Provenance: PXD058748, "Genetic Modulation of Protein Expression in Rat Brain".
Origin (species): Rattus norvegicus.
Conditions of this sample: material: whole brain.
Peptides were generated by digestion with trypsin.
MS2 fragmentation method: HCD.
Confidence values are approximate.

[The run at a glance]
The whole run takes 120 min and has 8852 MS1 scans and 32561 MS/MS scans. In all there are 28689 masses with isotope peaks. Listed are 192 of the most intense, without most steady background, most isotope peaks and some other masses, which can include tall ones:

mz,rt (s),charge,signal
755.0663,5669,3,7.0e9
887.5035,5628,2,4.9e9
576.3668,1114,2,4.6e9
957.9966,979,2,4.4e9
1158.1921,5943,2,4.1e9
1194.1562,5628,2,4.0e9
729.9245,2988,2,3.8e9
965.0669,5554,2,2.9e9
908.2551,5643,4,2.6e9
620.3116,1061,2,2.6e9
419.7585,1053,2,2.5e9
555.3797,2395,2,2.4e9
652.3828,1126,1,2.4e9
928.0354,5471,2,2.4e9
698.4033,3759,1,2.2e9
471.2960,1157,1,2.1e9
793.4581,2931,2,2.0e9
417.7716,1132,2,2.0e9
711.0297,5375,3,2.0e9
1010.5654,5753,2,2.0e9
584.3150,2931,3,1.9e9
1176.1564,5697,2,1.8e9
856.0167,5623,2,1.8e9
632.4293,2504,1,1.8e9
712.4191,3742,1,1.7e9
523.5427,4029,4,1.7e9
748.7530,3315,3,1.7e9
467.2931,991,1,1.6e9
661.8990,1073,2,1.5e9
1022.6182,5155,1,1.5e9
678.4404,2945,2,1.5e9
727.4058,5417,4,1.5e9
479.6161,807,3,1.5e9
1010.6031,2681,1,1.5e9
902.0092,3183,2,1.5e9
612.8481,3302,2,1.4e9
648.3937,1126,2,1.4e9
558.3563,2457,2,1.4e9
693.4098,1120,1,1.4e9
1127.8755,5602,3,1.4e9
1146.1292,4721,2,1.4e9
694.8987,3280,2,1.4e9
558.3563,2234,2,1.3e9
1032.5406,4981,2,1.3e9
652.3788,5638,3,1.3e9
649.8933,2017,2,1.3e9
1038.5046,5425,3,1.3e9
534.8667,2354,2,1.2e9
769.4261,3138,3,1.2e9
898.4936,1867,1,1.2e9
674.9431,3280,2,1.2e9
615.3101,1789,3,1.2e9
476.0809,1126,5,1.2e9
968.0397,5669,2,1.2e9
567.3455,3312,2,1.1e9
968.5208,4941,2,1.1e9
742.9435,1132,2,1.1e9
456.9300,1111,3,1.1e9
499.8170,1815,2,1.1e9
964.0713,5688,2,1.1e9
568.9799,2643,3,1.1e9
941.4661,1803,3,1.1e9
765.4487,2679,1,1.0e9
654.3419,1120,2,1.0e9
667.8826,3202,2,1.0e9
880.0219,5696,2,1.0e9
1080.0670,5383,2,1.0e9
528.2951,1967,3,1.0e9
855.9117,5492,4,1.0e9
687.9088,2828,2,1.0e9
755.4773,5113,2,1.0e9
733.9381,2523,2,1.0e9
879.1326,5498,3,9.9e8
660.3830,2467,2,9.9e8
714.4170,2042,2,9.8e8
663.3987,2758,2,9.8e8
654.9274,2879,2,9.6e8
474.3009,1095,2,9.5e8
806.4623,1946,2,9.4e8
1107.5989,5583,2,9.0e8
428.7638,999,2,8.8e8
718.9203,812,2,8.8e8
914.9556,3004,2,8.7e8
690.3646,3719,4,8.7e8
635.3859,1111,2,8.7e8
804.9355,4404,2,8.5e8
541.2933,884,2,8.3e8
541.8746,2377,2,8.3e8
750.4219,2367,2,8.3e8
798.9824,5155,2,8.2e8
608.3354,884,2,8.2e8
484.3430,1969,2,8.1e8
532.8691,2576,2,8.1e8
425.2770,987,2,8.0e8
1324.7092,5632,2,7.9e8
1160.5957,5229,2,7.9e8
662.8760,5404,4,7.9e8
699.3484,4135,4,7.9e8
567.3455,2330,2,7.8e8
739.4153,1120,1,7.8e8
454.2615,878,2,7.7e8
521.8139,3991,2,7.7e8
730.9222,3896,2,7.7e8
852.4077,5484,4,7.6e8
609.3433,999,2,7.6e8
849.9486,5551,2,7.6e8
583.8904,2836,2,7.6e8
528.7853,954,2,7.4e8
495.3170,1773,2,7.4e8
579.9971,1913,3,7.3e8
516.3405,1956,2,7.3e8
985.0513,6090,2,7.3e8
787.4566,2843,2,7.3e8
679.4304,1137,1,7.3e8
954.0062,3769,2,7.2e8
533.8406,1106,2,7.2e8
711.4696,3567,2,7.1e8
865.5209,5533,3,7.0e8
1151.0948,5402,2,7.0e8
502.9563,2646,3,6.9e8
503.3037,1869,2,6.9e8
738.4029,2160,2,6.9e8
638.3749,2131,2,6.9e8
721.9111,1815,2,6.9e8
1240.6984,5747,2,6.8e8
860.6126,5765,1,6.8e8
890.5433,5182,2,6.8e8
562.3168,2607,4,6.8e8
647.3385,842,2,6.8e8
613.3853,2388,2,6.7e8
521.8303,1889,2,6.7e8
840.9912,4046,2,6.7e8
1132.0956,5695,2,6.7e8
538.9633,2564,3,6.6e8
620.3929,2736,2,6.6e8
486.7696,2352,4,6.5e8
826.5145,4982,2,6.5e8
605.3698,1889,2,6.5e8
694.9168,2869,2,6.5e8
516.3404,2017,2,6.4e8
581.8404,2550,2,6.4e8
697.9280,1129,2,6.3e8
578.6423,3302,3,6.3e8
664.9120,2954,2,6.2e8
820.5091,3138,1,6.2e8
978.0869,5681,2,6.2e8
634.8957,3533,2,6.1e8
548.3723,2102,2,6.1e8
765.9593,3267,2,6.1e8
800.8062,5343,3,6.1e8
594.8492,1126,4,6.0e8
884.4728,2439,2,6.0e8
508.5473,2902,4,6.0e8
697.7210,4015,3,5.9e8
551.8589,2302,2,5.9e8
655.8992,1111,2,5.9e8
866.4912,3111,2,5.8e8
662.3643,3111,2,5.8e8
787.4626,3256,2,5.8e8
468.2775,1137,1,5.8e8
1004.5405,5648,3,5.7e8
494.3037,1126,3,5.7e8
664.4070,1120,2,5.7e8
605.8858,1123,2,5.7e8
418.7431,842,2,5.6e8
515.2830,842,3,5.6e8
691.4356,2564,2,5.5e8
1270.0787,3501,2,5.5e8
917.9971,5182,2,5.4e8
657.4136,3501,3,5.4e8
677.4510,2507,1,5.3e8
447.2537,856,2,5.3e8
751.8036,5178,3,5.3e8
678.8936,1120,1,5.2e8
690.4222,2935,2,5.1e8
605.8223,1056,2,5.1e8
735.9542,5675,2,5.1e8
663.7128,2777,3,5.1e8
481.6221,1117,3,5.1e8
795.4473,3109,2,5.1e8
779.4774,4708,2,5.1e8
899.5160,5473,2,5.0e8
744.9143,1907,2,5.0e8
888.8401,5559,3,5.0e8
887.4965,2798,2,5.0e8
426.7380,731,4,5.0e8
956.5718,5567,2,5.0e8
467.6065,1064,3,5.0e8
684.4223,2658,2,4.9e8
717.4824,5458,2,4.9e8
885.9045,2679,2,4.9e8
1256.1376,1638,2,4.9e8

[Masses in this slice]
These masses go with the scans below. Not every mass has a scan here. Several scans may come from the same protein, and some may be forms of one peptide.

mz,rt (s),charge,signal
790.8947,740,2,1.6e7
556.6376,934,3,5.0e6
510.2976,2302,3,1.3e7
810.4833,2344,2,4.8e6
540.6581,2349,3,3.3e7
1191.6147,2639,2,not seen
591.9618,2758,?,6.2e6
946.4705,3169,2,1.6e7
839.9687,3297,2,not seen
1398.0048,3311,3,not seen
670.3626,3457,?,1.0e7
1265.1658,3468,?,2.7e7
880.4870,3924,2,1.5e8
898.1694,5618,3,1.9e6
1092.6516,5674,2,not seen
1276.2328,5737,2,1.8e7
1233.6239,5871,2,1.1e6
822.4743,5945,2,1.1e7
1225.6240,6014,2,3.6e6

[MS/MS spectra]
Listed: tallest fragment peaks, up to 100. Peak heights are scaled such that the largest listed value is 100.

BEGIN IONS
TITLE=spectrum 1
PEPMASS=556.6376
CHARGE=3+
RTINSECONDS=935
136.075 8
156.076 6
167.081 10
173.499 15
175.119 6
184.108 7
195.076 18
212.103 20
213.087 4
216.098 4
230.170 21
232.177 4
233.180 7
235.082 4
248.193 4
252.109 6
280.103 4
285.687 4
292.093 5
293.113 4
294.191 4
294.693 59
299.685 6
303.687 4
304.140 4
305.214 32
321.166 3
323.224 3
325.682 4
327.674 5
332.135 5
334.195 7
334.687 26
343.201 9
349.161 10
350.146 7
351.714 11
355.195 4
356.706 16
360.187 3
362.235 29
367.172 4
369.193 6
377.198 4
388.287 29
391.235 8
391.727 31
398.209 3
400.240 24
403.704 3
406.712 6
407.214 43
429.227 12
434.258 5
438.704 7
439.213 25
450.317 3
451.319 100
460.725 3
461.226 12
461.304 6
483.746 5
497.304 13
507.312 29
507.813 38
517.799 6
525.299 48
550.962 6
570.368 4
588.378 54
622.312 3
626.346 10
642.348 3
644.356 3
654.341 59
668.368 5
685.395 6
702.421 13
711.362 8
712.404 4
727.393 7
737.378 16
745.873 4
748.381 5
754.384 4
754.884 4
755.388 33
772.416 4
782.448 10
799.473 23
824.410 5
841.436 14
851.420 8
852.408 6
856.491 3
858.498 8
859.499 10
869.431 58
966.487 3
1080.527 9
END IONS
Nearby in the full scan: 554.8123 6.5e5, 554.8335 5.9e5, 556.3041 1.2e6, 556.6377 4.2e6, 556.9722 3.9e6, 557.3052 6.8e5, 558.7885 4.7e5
Plausible peptides:
  [TMTpro]-GYETNPNHK[TMTpro]	0.99
Fragment annotation: 451.319 y1, 588.378 y2, 294.693 y2^2, 702.421 y3, 351.714 y3^2, 799.473 y4, 400.240 y4^2, 362.235 b1, 525.299 b2, 654.341 b3, 755.388 b4, 869.431 b5, 966.487 b6, 1080.527 b7, 570.368 y2-H2O, 685.395 y3-NH3, 343.201 y3-NH3^2, 782.448 y4-NH3, 391.727 y4-NH3^2, 737.378 b4-H2O, 851.420 b5-H2O, 852.408 b5-NH3, 497.304 a2, 626.346 a3, 727.393 a4, 841.436 a5, 550.962 prec-NH3^3, 184.108 internal NP-CO, 212.103 internal NP, 216.098 internal TN, 252.109 internal NH, 293.113 internal YE, 349.161 internal PNH, 136.075 Y immonium, 305.214 intact tag

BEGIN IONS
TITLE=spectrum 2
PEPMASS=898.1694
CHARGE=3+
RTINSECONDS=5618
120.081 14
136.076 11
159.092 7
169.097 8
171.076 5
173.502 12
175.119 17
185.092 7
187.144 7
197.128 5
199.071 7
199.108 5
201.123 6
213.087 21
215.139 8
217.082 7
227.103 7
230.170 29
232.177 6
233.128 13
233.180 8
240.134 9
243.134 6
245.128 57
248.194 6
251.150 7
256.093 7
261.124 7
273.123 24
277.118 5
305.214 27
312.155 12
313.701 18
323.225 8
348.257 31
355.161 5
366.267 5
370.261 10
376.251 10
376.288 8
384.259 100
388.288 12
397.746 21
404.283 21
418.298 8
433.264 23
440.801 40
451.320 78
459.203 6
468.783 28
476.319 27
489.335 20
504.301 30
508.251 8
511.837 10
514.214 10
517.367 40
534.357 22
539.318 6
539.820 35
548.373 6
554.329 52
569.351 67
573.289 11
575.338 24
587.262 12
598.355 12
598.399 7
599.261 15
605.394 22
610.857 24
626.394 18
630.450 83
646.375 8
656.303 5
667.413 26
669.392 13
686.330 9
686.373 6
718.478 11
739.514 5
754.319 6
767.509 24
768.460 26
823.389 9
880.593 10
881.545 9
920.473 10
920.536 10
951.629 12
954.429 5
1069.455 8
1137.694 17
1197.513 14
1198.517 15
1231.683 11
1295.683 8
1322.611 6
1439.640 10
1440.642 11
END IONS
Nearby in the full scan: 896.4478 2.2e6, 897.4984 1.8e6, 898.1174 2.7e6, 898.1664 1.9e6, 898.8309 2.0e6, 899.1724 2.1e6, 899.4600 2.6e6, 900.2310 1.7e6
Plausible peptides:
  [TMTpro]-VLLHLAADPYPDVSDLAM[Oxidation]K[TMTpro]	0.99
Fragment annotation: 451.320 y1, 598.355 y2, 669.392 y3, 1295.683 y9, 404.283 b1, 517.367 b2, 630.450 b3, 767.509 b4, 384.259 b4^2, 880.593 b5, 440.801 b5^2, 951.629 b6, 476.319 b6^2, 511.837 b7^2, 1137.694 b8, 569.351 b8^2, 534.357 y2-CH4SO, 605.394 y3-CH4SO, 718.478 y4-CH4SO, 920.536 y6-CH4SO, 1231.683 y9-CH4SO, 376.288 a1, 739.514 a4, 312.155 internal PDV, 355.161 internal AADP, 514.214 internal PDVSD, 136.076 Y immonium, 305.214 intact tag

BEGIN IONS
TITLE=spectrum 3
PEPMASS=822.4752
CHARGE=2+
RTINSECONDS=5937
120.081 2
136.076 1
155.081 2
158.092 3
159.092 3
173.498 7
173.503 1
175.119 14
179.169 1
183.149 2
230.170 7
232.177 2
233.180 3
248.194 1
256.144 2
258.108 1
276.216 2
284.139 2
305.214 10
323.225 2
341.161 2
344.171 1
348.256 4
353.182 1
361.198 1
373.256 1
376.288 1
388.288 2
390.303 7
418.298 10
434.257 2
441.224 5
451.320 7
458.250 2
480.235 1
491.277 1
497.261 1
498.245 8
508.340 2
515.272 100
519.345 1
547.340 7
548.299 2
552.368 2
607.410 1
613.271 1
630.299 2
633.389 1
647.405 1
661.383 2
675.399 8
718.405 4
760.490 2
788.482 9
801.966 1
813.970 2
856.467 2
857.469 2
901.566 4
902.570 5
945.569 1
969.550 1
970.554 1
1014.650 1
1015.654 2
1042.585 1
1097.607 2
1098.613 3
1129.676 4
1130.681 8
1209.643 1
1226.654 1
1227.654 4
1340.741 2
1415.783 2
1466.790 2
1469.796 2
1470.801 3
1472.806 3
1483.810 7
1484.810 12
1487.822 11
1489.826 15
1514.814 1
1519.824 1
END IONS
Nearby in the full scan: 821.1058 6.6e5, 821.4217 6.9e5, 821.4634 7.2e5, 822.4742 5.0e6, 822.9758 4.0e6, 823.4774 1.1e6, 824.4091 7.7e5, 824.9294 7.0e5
Plausible peptides:
  [TMTpro]-LEQLLLDGPWR	0.99
Fragment annotation: 175.119 y1, 361.198 y2, 458.250 y3, 515.272 y4, 630.299 y5, 856.467 y7, 969.550 y8, 1097.607 y9, 1226.654 y10, 418.298 b1, 547.340 b2, 675.399 b3, 788.482 b4, 901.566 b5, 1014.650 b6, 1129.676 b7, 158.092 y1-NH3, 344.171 y2-NH3, 441.224 y3-NH3, 497.261 y4-H2O, 498.245 y4-NH3, 613.271 y5-NH3, 390.303 a1, 519.345 a2, 647.405 a3, 760.490 a4, 155.081 internal GP, 256.144 internal PW-CO, 258.108 internal EQ, 284.139 internal PW, 341.161 internal GPW, 159.092 W immonium, 305.214 intact tag, 857.469 y7 13C, 1098.613 y9 13C

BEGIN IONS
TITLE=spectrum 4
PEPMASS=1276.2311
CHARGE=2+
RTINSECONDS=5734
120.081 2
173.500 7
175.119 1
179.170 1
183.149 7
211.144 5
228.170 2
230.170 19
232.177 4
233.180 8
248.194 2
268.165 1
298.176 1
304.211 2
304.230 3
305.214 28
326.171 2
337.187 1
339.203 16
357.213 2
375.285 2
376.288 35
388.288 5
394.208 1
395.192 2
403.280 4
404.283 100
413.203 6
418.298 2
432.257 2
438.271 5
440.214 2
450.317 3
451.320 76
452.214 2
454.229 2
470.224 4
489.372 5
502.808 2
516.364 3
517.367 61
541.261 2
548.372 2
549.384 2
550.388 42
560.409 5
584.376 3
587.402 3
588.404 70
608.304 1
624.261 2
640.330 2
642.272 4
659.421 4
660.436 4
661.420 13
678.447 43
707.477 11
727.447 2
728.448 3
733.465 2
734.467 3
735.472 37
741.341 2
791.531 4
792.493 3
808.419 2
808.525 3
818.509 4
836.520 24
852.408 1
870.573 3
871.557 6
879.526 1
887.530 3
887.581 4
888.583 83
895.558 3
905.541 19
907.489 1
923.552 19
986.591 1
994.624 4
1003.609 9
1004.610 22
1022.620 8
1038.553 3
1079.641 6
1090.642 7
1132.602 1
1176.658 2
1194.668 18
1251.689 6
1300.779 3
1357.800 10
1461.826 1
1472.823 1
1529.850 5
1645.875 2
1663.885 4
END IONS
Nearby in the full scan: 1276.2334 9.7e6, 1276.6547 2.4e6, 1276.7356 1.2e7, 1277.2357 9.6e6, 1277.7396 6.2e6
Plausible peptides:
  [TMTpro]-VLAFTSVGDGPLSDPIQVK[TMTpro]	0.99
Fragment annotation: 451.320 y1, 550.388 y2, 678.447 y3, 791.531 y4, 888.583 y5, 1003.609 y6, 1090.642 y7, 1300.779 y9, 1357.800 y10, 1472.823 y11, 1529.850 y12, 404.283 b1, 517.367 b2, 588.404 b3, 735.472 b4, 836.520 b5, 923.552 b6, 1022.620 b7, 1079.641 b8, 1194.668 b9, 1251.689 b10, 1461.826 b12, 1663.885 b14, 660.436 y3-H2O, 661.420 y3-NH3, 871.557 y5-NH3, 986.591 y6-NH3, 818.509 b5-H2O, 905.541 b6-H2O, 1004.610 b7-H2O, 1176.658 b9-H2O, 1645.875 b14-H2O, 376.288 a1, 489.372 a2, 560.409 a3, 707.477 a4, 808.525 a5, 895.558 a6, 994.624 a7, 183.149 internal PL-CO, 211.144 internal PL, 268.165 internal GPL, 298.176 internal PLS, 326.171 internal DPI, 339.203 internal PIQ, 413.203 internal PLSD, 438.271 internal PIQV, 454.229 internal DPIQ, 120.081 F immonium, 305.214 intact tag

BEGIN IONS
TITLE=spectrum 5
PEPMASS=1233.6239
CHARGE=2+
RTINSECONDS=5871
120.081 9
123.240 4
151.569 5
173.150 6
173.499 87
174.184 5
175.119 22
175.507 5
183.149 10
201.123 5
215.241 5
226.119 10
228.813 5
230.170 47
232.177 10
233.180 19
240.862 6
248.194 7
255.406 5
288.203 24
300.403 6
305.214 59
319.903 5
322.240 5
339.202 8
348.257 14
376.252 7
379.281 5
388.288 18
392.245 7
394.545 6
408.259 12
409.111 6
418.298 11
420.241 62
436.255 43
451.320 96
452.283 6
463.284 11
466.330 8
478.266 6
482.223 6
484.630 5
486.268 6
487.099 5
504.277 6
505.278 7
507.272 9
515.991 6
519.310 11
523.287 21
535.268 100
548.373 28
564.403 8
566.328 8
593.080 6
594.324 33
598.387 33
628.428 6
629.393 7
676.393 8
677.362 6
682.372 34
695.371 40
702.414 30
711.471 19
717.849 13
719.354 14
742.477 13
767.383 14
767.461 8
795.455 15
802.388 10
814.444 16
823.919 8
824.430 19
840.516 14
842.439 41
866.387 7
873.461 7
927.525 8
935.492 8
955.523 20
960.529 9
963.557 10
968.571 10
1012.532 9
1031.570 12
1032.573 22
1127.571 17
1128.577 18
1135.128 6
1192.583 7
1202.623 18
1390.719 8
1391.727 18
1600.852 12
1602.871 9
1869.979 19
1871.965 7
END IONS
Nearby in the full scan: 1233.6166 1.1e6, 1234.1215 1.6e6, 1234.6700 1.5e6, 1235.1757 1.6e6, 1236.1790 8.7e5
Plausible peptides:
  [TMTpro]-DDPSM[Oxidation]PLPFDLTDVVSEIR	0.99
Fragment annotation: 175.119 y1, 288.203 y2, 504.277 y4, 702.414 y6, 1031.570 y9, 1390.719 y12, 1600.852 y14, 420.241 b1, 535.268 b2, 719.354 b4, 866.387 b5, 486.268 y4-H2O, 802.388 b5-CH4SO, 1012.532 b7-CH4SO, 392.245 a1, 507.272 a2, 120.081 F immonium, 305.214 intact tag

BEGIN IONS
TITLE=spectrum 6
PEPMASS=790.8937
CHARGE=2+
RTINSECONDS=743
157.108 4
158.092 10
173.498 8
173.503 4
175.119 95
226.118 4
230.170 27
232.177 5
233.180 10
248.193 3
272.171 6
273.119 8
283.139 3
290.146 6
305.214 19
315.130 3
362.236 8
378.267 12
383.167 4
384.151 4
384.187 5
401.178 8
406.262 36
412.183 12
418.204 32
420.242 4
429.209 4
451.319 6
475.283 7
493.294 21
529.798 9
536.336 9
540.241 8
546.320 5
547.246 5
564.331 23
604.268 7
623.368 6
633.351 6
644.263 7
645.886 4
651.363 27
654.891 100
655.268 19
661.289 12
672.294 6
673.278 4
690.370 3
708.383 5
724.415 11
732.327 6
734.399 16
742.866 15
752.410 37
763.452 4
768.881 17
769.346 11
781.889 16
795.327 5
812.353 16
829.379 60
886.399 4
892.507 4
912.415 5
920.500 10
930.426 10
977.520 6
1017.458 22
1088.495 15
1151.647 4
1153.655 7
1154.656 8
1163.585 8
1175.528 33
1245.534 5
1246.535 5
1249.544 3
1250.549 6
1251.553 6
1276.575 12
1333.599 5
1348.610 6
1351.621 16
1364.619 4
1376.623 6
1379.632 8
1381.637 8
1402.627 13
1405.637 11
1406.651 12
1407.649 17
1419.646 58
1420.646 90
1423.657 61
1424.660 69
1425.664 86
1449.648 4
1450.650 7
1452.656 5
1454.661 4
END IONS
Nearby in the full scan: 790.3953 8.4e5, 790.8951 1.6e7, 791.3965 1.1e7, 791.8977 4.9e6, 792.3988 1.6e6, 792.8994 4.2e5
Plausible peptides:
  [TMTpro]-TSASTPAGGEQDR	0.99
Fragment annotation: 175.119 y1, 290.146 y2, 418.204 y3, 547.246 y4, 604.268 y5, 661.289 y6, 732.327 y7, 829.379 y8, 930.426 y9, 1017.458 y10, 1088.495 y11, 1175.528 y12, 406.262 b1, 493.294 b2, 564.331 b3, 651.363 b4, 752.410 b5, 920.500 b7, 977.520 b8, 1163.585 b10, 157.108 y1-H2O, 158.092 y1-NH3, 273.119 y2-NH3, 401.178 y3-NH3, 644.263 y6-NH3, 812.353 y8-NH3, 912.415 y9-H2O, 475.283 b2-H2O, 546.320 b3-H2O, 633.351 b4-H2O, 734.399 b5-H2O, 378.267 a1, 536.336 a3, 623.368 a4, 724.415 a5, 892.507 a7, 781.889 prec-H2O^2, 226.118 internal PAG, 283.139 internal PAGG, 315.130 internal GEQ, 412.183 internal PAGGE, 540.241 internal PAGGEQ, 305.214 intact tag

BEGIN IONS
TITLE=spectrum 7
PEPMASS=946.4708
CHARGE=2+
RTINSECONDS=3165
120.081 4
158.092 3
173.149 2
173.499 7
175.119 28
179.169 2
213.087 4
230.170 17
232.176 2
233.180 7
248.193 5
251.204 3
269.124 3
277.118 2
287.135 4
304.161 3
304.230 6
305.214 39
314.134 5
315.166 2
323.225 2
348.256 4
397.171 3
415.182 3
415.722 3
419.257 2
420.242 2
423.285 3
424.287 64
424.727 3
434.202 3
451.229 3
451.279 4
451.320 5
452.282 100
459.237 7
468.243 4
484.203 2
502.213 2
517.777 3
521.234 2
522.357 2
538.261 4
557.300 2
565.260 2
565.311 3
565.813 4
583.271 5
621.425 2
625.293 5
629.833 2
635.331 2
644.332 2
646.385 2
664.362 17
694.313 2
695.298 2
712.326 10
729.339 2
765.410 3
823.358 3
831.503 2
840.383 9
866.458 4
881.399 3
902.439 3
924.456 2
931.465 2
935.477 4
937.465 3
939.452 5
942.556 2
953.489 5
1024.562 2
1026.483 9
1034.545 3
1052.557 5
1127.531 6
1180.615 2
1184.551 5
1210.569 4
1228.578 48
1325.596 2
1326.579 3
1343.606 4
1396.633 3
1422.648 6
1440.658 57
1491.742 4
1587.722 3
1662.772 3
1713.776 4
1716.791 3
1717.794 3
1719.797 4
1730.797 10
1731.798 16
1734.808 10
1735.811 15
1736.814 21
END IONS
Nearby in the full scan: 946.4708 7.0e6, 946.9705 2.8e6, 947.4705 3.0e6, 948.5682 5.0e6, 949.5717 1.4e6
Plausible peptides:
  [TMTpro]-FPDTTSVQSSSFER	0.99
Fragment annotation: 175.119 y1, 304.161 y2, 451.229 y3, 538.261 y4, 625.293 y5, 712.326 y6, 840.383 y7, 939.452 y8, 1026.483 y9, 1127.531 y10, 1228.578 y11, 1343.606 y12, 1440.658 y13, 452.282 b1, 664.362 b3, 765.410 b4, 866.458 b5, 953.489 b6, 1052.557 b7, 1180.615 b8, 158.092 y1-NH3, 287.135 y2-NH3, 434.202 y3-NH3, 521.234 y4-NH3, 694.313 y6-H2O, 695.298 y6-NH3, 823.358 y7-NH3, 1210.569 y11-H2O, 1325.596 y12-H2O, 1326.579 y12-NH3, 1422.648 y13-H2O, 935.477 b6-H2O, 1034.545 b7-H2O, 424.287 a1, 1024.562 a7, 937.465 prec-H2O^2, 213.087 internal PD, 277.118 internal FE, 314.134 internal PDT, 315.166 internal SVQ, 415.182 internal PDTT, 502.213 internal PDTTS, 120.081 F immonium, 305.214 intact tag

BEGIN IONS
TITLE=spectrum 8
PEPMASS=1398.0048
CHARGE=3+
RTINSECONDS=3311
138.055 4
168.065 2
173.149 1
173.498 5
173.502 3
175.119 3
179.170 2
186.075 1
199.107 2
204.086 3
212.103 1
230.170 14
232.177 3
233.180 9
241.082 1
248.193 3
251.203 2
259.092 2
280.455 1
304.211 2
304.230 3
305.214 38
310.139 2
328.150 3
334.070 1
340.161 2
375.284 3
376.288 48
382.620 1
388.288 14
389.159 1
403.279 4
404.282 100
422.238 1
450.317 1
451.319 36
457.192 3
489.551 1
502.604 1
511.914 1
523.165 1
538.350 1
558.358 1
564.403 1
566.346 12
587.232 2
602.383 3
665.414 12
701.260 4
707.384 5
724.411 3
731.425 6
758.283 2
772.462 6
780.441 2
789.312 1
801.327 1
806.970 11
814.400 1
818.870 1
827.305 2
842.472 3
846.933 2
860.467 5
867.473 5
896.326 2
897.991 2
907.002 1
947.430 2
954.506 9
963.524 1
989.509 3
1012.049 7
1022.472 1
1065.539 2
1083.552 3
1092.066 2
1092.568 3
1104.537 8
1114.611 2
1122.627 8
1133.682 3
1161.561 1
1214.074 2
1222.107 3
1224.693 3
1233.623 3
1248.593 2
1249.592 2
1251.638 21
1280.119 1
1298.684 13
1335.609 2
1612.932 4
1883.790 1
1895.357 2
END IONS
Plausible peptides:
  [TMTpro]-VPTEEEDGSSVEADMEC[Carbamidomethyl]PNQK[TMTpro]PAESSDVDK[TMTpro]	0.99
Fragment annotation: 451.319 y1, 566.346 y2, 665.414 y3, 780.441 y4, 867.473 y5, 954.506 y6, 1083.552 y7, 1251.638 y9, 842.472 y10^2, 963.524 y12^2, 1012.049 y13^2, 1092.066 y14^2, 1222.107 y16^2, 404.282 b1, 602.383 b3, 731.425 b4, 860.467 b5, 989.509 b6, 1104.537 b7, 1161.561 b8, 1248.593 b9, 1065.539 y7-H2O, 1233.623 y9-H2O, 897.991 y11-NH3^2, 376.288 a1, 199.107 internal PT, 212.103 internal PN, 241.082 internal EE-H2O, 259.092 internal EE, 310.139 internal PTE-H2O, 328.150 internal PTE, 340.161 internal PNQ, 457.192 internal PTEE, 587.232 internal PAESSD, 701.260 internal PTEEED, 772.462 internal PNQK[TMTpro], 305.214 intact tag, 1092.568 y14^2 13C, 1249.592 b9 13C

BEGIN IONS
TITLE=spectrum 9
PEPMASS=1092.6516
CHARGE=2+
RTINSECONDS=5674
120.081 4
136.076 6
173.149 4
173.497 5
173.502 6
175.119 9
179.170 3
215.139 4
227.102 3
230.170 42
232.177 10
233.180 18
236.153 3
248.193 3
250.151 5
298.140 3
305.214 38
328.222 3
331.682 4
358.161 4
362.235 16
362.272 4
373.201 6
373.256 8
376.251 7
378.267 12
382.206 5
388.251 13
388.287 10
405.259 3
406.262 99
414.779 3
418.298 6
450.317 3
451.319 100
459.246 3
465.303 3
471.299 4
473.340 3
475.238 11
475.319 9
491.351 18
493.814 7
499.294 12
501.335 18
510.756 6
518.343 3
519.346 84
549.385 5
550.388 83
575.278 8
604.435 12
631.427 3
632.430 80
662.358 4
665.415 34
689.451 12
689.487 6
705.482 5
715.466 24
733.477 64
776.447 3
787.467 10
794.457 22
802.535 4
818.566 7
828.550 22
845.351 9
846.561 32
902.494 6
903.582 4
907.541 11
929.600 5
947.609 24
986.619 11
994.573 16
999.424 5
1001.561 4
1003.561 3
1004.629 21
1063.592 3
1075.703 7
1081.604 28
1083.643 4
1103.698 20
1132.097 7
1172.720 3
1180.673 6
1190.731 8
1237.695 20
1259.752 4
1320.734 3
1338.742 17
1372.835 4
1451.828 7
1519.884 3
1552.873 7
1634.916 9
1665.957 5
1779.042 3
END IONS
Plausible peptides:
  [TMTpro]-TILTLTGVSSLEDVK[TMTpro]	0.99
Fragment annotation: 451.319 y1, 550.388 y2, 665.415 y3, 794.457 y4, 907.541 y5, 994.573 y6, 1081.604 y7, 1180.673 y8, 1237.695 y9, 1338.742 y10, 1451.828 y11, 1552.873 y12, 1665.957 y13, 1779.042 y14, 406.262 b1, 519.346 b2, 632.430 b3, 733.477 b4, 846.561 b5, 947.609 b6, 1004.629 b7, 1103.698 b8, 1190.731 b9, 1519.884 b12, 1634.916 b13, 776.447 y4-H2O, 1063.592 y7-H2O, 1320.734 y10-H2O, 501.335 b2-H2O, 715.466 b4-H2O, 828.550 b5-H2O, 929.600 b6-H2O, 986.619 b7-H2O, 1172.720 b9-H2O, 1259.752 b10-H2O, 1372.835 b11-H2O, 378.267 a1, 491.351 a2, 604.435 a3, 705.482 a4, 818.566 a5, 1075.703 a8, 1083.643 prec-H2O^2, 215.139 internal LT, 328.222 internal ILT, 358.161 internal LED, 305.214 intact tag

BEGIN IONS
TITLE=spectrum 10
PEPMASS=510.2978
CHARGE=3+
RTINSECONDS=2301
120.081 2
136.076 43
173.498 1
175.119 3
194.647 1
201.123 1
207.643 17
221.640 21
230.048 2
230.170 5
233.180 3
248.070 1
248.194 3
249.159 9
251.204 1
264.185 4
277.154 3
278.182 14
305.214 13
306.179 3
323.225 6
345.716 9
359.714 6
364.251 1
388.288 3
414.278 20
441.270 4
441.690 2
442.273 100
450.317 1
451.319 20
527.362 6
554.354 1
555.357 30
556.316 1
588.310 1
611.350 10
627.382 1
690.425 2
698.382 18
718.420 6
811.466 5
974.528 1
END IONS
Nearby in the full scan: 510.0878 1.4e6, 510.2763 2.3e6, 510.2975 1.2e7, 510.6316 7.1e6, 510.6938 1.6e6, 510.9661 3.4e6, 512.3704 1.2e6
Plausible peptides:
  [TMTpro]-HIYLSC[Carbamidomethyl]K[TMTpro]	0.99
Fragment annotation: 451.319 y1, 611.350 y2, 306.179 y2^2, 698.382 y3, 811.466 y4, 974.528 y5, 442.273 b1, 221.640 b1^2, 555.357 b2, 278.182 b2^2, 718.420 b3, 359.714 b3^2, 414.278 a1, 527.362 a2, 690.425 a3, 201.123 internal LS, 248.070 internal SC[Carbamidomethyl], 249.159 internal IY-CO, 277.154 internal IY, 136.076 Y immonium, 305.214 intact tag

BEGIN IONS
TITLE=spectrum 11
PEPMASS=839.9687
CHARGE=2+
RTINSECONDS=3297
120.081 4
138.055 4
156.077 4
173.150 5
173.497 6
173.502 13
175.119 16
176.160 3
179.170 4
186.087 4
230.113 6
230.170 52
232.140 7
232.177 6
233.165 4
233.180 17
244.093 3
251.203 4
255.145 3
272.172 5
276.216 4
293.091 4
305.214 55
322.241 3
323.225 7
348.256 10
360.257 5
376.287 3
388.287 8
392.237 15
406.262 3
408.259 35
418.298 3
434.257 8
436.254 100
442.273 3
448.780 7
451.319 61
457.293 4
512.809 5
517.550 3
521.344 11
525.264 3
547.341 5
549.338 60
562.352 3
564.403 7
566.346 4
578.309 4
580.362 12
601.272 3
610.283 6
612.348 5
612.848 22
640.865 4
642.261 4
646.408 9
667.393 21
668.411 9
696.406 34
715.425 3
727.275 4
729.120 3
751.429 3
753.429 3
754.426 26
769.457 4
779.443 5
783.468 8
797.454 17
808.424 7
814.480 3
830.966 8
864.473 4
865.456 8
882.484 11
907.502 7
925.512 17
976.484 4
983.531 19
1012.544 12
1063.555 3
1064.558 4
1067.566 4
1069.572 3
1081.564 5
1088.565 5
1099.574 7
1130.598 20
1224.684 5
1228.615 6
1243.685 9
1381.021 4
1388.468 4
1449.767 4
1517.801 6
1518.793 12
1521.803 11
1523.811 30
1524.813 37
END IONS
Plausible peptides:
  [TMTpro]-MIFTQSSEK[TMTpro]	0.99
Fragment annotation: 451.319 y1, 580.362 y2, 667.393 y3, 754.426 y4, 882.484 y5, 983.531 y6, 1130.598 y7, 1243.685 y8, 436.254 b1, 549.338 b2, 696.406 b3, 797.454 b4, 925.512 b5, 1012.544 b6, 1099.574 b7, 1228.615 b8, 562.352 y2-H2O, 864.473 y5-H2O, 865.456 y5-NH3, 779.443 b4-H2O, 907.502 b5-H2O, 1081.564 b7-H2O, 408.259 a1, 521.344 a2, 668.411 a3, 769.457 a4, 830.966 prec-H2O^2, 230.113 internal TQ, 120.081 F immonium, 305.214 intact tag

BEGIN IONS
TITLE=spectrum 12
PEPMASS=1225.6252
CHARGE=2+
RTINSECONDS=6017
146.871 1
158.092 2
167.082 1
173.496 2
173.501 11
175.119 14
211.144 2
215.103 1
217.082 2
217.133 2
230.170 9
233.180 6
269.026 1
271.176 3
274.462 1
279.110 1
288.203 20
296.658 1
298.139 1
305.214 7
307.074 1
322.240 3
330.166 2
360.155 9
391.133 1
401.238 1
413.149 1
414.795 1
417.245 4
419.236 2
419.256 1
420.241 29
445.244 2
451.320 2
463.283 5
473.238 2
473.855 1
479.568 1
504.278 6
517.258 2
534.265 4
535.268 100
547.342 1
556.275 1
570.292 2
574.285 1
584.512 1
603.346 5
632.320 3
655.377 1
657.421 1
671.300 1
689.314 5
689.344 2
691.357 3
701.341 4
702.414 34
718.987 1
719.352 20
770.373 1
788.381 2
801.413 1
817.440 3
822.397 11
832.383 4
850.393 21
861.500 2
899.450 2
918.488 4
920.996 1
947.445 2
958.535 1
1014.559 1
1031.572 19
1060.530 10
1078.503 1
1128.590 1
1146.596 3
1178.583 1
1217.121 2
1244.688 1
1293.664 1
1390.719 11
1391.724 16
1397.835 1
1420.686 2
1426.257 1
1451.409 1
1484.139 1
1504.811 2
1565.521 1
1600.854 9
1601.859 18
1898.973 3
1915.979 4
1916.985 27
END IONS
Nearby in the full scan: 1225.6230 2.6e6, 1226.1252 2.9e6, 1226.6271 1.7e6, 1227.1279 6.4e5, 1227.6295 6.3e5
Relative to scan 5, this peptide measures about 16.00 Da lighter. Shared peaks include that scan's b4, y1, y2, y4, y6, y9, y12 and y14. Shifted by that mass: that scan's b5 to 850.393.
Plausible peptides:
  [TMTpro]-DDPSMPLPFDLTDVVSEIR	0.99
Fragment annotation: 175.119 y1, 288.203 y2, 417.245 y3, 504.278 y4, 603.346 y5, 702.414 y6, 817.440 y7, 918.488 y8, 1031.572 y9, 1146.596 y10, 1293.664 y11, 1390.719 y12, 1600.854 y14, 1915.979 y17, 420.241 b1, 535.268 b2, 632.320 b3, 719.352 b4, 850.393 b5, 947.445 b6, 1060.530 b7, 158.092 y1-NH3, 271.176 y2-NH3, 1128.590 y10-H2O, 517.258 b2-H2O, 701.341 b4-H2O, 832.383 b5-H2O, 691.357 a4, 822.397 a5, 1217.121 prec-NH3^2, 211.144 internal PL, 215.103 internal DV, 217.082 internal TD, 330.166 internal DLT, 360.155 internal PFD, 473.238 internal LPFD, 570.292 internal PLPFD, 574.285 internal PFDLT, 689.314 internal PFDLTD, 305.214 intact tag, 1391.724 y12 13C, 1601.859 y14 13C

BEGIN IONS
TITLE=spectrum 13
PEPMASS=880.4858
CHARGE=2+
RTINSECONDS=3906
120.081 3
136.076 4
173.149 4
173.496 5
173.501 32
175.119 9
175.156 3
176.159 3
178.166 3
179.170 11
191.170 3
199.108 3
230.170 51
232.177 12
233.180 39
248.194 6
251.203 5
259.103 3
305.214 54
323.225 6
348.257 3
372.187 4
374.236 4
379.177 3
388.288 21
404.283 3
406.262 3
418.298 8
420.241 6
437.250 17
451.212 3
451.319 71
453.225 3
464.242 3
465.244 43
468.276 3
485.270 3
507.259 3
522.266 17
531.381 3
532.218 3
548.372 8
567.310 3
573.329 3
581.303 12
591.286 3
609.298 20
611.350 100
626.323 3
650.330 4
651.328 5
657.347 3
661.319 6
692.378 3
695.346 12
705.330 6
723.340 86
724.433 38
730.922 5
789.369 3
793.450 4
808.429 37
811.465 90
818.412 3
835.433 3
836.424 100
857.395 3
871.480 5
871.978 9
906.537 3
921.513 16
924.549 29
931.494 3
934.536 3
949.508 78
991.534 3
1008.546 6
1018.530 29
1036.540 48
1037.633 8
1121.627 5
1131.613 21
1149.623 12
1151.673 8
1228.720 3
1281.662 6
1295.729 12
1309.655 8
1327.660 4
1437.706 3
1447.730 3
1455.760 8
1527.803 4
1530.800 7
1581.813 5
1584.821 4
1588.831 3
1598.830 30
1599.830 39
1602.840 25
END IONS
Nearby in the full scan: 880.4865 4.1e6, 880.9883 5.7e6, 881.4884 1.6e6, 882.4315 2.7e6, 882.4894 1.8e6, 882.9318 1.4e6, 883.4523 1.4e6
Plausible peptides: no peptide assigned

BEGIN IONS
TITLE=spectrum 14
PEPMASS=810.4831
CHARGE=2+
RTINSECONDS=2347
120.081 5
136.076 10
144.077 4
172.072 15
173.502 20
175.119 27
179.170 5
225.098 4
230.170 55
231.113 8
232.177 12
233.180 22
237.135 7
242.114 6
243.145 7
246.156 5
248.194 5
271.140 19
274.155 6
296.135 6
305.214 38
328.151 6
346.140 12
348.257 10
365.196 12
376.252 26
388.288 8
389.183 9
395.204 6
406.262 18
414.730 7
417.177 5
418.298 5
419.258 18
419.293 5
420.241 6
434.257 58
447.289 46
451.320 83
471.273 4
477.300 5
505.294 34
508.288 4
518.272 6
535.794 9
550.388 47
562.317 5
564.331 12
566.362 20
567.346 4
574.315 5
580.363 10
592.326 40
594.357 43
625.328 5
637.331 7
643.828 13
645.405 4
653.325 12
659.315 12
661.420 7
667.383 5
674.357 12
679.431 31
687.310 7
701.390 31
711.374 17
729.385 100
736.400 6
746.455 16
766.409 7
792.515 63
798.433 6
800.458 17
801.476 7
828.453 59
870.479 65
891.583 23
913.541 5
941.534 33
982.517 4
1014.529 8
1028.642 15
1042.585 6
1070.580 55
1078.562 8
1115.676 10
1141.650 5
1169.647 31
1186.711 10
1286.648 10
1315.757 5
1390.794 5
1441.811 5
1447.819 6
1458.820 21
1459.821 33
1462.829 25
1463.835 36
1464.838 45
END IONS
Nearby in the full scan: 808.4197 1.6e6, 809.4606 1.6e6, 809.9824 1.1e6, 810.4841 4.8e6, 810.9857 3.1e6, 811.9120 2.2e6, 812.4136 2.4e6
Plausible peptides:
  [TMTpro]-EASHVLEVK[TMTpro]	0.99
Fragment annotation: 451.320 y1, 550.388 y2, 679.431 y3, 792.515 y4, 891.583 y5, 1028.642 y6, 1115.676 y7, 1186.711 y8, 434.257 b1, 505.294 b2, 592.326 b3, 729.385 b4, 365.196 b4^2, 828.453 b5, 414.730 b5^2, 941.534 b6, 471.273 b6^2, 1070.580 b7, 535.794 b7^2, 1169.647 b8, 661.420 y3-H2O, 574.315 b3-H2O, 711.374 b4-H2O, 406.262 a1, 477.300 a2, 564.331 a3, 701.390 a4, 800.458 a5, 913.541 a6, 1042.585 a7, 1141.650 a8, 801.476 prec-H2O^2, 225.098 internal SH, 237.135 internal HV, 296.135 internal ASH, 395.204 internal ASHV, 305.214 intact tag

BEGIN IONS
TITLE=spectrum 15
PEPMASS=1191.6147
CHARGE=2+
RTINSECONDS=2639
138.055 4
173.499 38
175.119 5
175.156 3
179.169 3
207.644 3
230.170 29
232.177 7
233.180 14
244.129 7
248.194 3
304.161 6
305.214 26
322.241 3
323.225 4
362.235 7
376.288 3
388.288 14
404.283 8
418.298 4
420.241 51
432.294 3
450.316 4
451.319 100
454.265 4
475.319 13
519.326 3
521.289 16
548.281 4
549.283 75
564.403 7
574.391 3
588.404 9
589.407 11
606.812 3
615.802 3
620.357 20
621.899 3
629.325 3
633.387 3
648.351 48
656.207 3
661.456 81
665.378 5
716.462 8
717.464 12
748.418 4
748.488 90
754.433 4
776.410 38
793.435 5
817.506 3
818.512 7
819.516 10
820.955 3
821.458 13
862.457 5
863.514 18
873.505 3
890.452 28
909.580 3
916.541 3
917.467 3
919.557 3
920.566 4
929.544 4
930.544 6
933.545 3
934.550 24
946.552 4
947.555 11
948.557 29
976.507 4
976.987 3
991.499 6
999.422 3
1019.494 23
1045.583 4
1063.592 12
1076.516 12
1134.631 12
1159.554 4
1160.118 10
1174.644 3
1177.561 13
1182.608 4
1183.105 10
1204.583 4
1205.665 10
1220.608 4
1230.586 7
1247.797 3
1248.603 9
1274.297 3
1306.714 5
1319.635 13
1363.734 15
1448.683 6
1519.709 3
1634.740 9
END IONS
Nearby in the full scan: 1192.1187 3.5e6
Plausible peptides:
  [TMTpro]-DEVQNEGTAAEADSPLK[TMTpro]	0.99
Fragment annotation: 451.319 y1, 564.403 y2, 661.456 y3, 748.488 y4, 863.514 y5, 934.550 y6, 1063.592 y7, 1134.631 y8, 1205.665 y9, 1306.714 y10, 1363.734 y11, 420.241 b1, 549.283 b2, 648.351 b3, 776.410 b4, 890.452 b5, 1019.494 b6, 1076.516 b7, 1177.561 b8, 1248.603 b9, 1319.635 b10, 1448.683 b11, 1519.709 b12, 1634.740 b13, 916.541 y6-H2O, 1045.583 y7-H2O, 1159.554 b8-H2O, 1230.586 b9-H2O, 521.289 a2, 620.357 a3, 748.418 a4, 862.457 a5, 991.499 a6, 1220.608 a9, 1182.608 prec-H2O^2, 1183.105 prec-NH3^2, 244.129 internal TAA, 305.214 intact tag

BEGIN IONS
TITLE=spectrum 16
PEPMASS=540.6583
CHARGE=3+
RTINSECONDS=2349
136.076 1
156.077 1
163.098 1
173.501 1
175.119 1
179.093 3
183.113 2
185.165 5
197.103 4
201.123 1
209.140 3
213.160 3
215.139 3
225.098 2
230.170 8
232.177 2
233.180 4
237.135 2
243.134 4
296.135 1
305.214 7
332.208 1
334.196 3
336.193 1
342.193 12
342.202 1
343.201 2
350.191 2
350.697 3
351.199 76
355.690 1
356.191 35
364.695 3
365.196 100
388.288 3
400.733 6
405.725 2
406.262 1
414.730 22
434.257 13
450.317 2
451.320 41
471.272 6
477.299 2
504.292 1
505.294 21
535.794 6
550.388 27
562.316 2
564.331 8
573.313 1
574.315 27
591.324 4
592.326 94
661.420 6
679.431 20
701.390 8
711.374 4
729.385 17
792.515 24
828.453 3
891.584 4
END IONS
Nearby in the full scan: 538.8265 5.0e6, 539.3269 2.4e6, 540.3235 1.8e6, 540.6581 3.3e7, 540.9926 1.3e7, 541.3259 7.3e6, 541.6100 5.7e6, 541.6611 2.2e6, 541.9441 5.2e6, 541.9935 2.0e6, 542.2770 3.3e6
Same neutral mass as scan 14, at another charge and at about the same time. The peaks in common include that scan's b5^2, b6^2, b7^2, y1, y2, y3, y4 and y5.
Plausible peptides:
  [TMTpro]-EASHVLEVK[TMTpro]	0.99
Fragment annotation: 451.320 y1, 550.388 y2, 679.431 y3, 792.515 y4, 891.584 y5, 434.257 b1, 505.294 b2, 592.326 b3, 729.385 b4, 365.196 b4^2, 828.453 b5, 414.730 b5^2, 471.272 b6^2, 535.794 b7^2, 661.420 y3-H2O, 574.315 b3-H2O, 711.374 b4-H2O, 356.191 b4-H2O^2, 405.725 b5-H2O^2, 406.262 a1, 477.299 a2, 564.331 a3, 701.390 a4, 185.165 internal VL-CO, 197.103 internal SH-CO, 209.140 internal HV-CO, 213.160 internal VL, 215.139 internal LE-CO, 225.098 internal SH, 237.135 internal HV, 243.134 internal LE, 296.135 internal ASH, 342.202 internal VLE, 305.214 intact tag

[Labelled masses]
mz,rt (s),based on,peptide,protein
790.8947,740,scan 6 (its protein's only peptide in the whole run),[TMTpro]-TSASTPAGGEQDR,Cacna1b (rests on one peptide)
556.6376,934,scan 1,[TMTpro]-GYETNPNHK[TMTpro],Sltm
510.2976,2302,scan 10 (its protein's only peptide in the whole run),[TMTpro]-HIYLSC[Carbamidomethyl]K[TMTpro],Efr3b (rests on one peptide)
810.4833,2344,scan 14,[TMTpro]-EASHVLEVK[TMTpro],Cdc42bpb
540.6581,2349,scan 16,[TMTpro]-EASHVLEVK[TMTpro],Cdc42bpb
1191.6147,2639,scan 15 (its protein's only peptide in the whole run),[TMTpro]-DEVQNEGTAAEADSPLK[TMTpro],Ccar2 (rests on one peptide)
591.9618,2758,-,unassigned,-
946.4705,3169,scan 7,[TMTpro]-FPDTTSVQSSSFER,Sltm
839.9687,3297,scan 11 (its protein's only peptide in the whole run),[TMTpro]-MIFTQSSEK[TMTpro],Dcun1d1 (rests on one peptide)
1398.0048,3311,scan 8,[TMTpro]-VPTEEEDGSSVEADMEC[Carbamidomethyl]PNQK[TMTpro]PAESSDVDK[TMTpro],Hsph1
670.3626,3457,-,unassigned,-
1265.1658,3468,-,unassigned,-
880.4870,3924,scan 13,unassigned,-
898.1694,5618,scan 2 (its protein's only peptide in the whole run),[TMTpro]-VLLHLAADPYPDVSDLAM[Oxidation]K[TMTpro],Rptor (rests on one peptide)
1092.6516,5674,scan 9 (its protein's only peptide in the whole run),[TMTpro]-TILTLTGVSSLEDVK[TMTpro],Pgp (rests on one peptide)
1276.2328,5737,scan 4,[TMTpro]-VLAFTSVGDGPLSDPIQVK[TMTpro],Ptprs
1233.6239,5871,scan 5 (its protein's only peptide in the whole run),[TMTpro]-DDPSM[Oxidation]PLPFDLTDVVSEIR,Fto (rests on one peptide)
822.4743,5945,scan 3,[TMTpro]-LEQLLLDGPWR,Cdc42bpb
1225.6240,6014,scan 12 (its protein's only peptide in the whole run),[TMTpro]-DDPSMPLPFDLTDVVSEIR,Fto (rests on one peptide)

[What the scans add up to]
- Scans 1 and 7: 2 peptides of SAFB-like transcription modulator (Sltm, A0A0G2K904). These scans cover residues 298-306 and 779-792 of its 1034 residues.
- Scans 3, 14 and 16: 2 peptides of Serine/threonine-protein kinase MRCK beta (Cdc42bpb, Q7TT49). These scans cover residues 10-20 and 705-713 of its 1713 residues.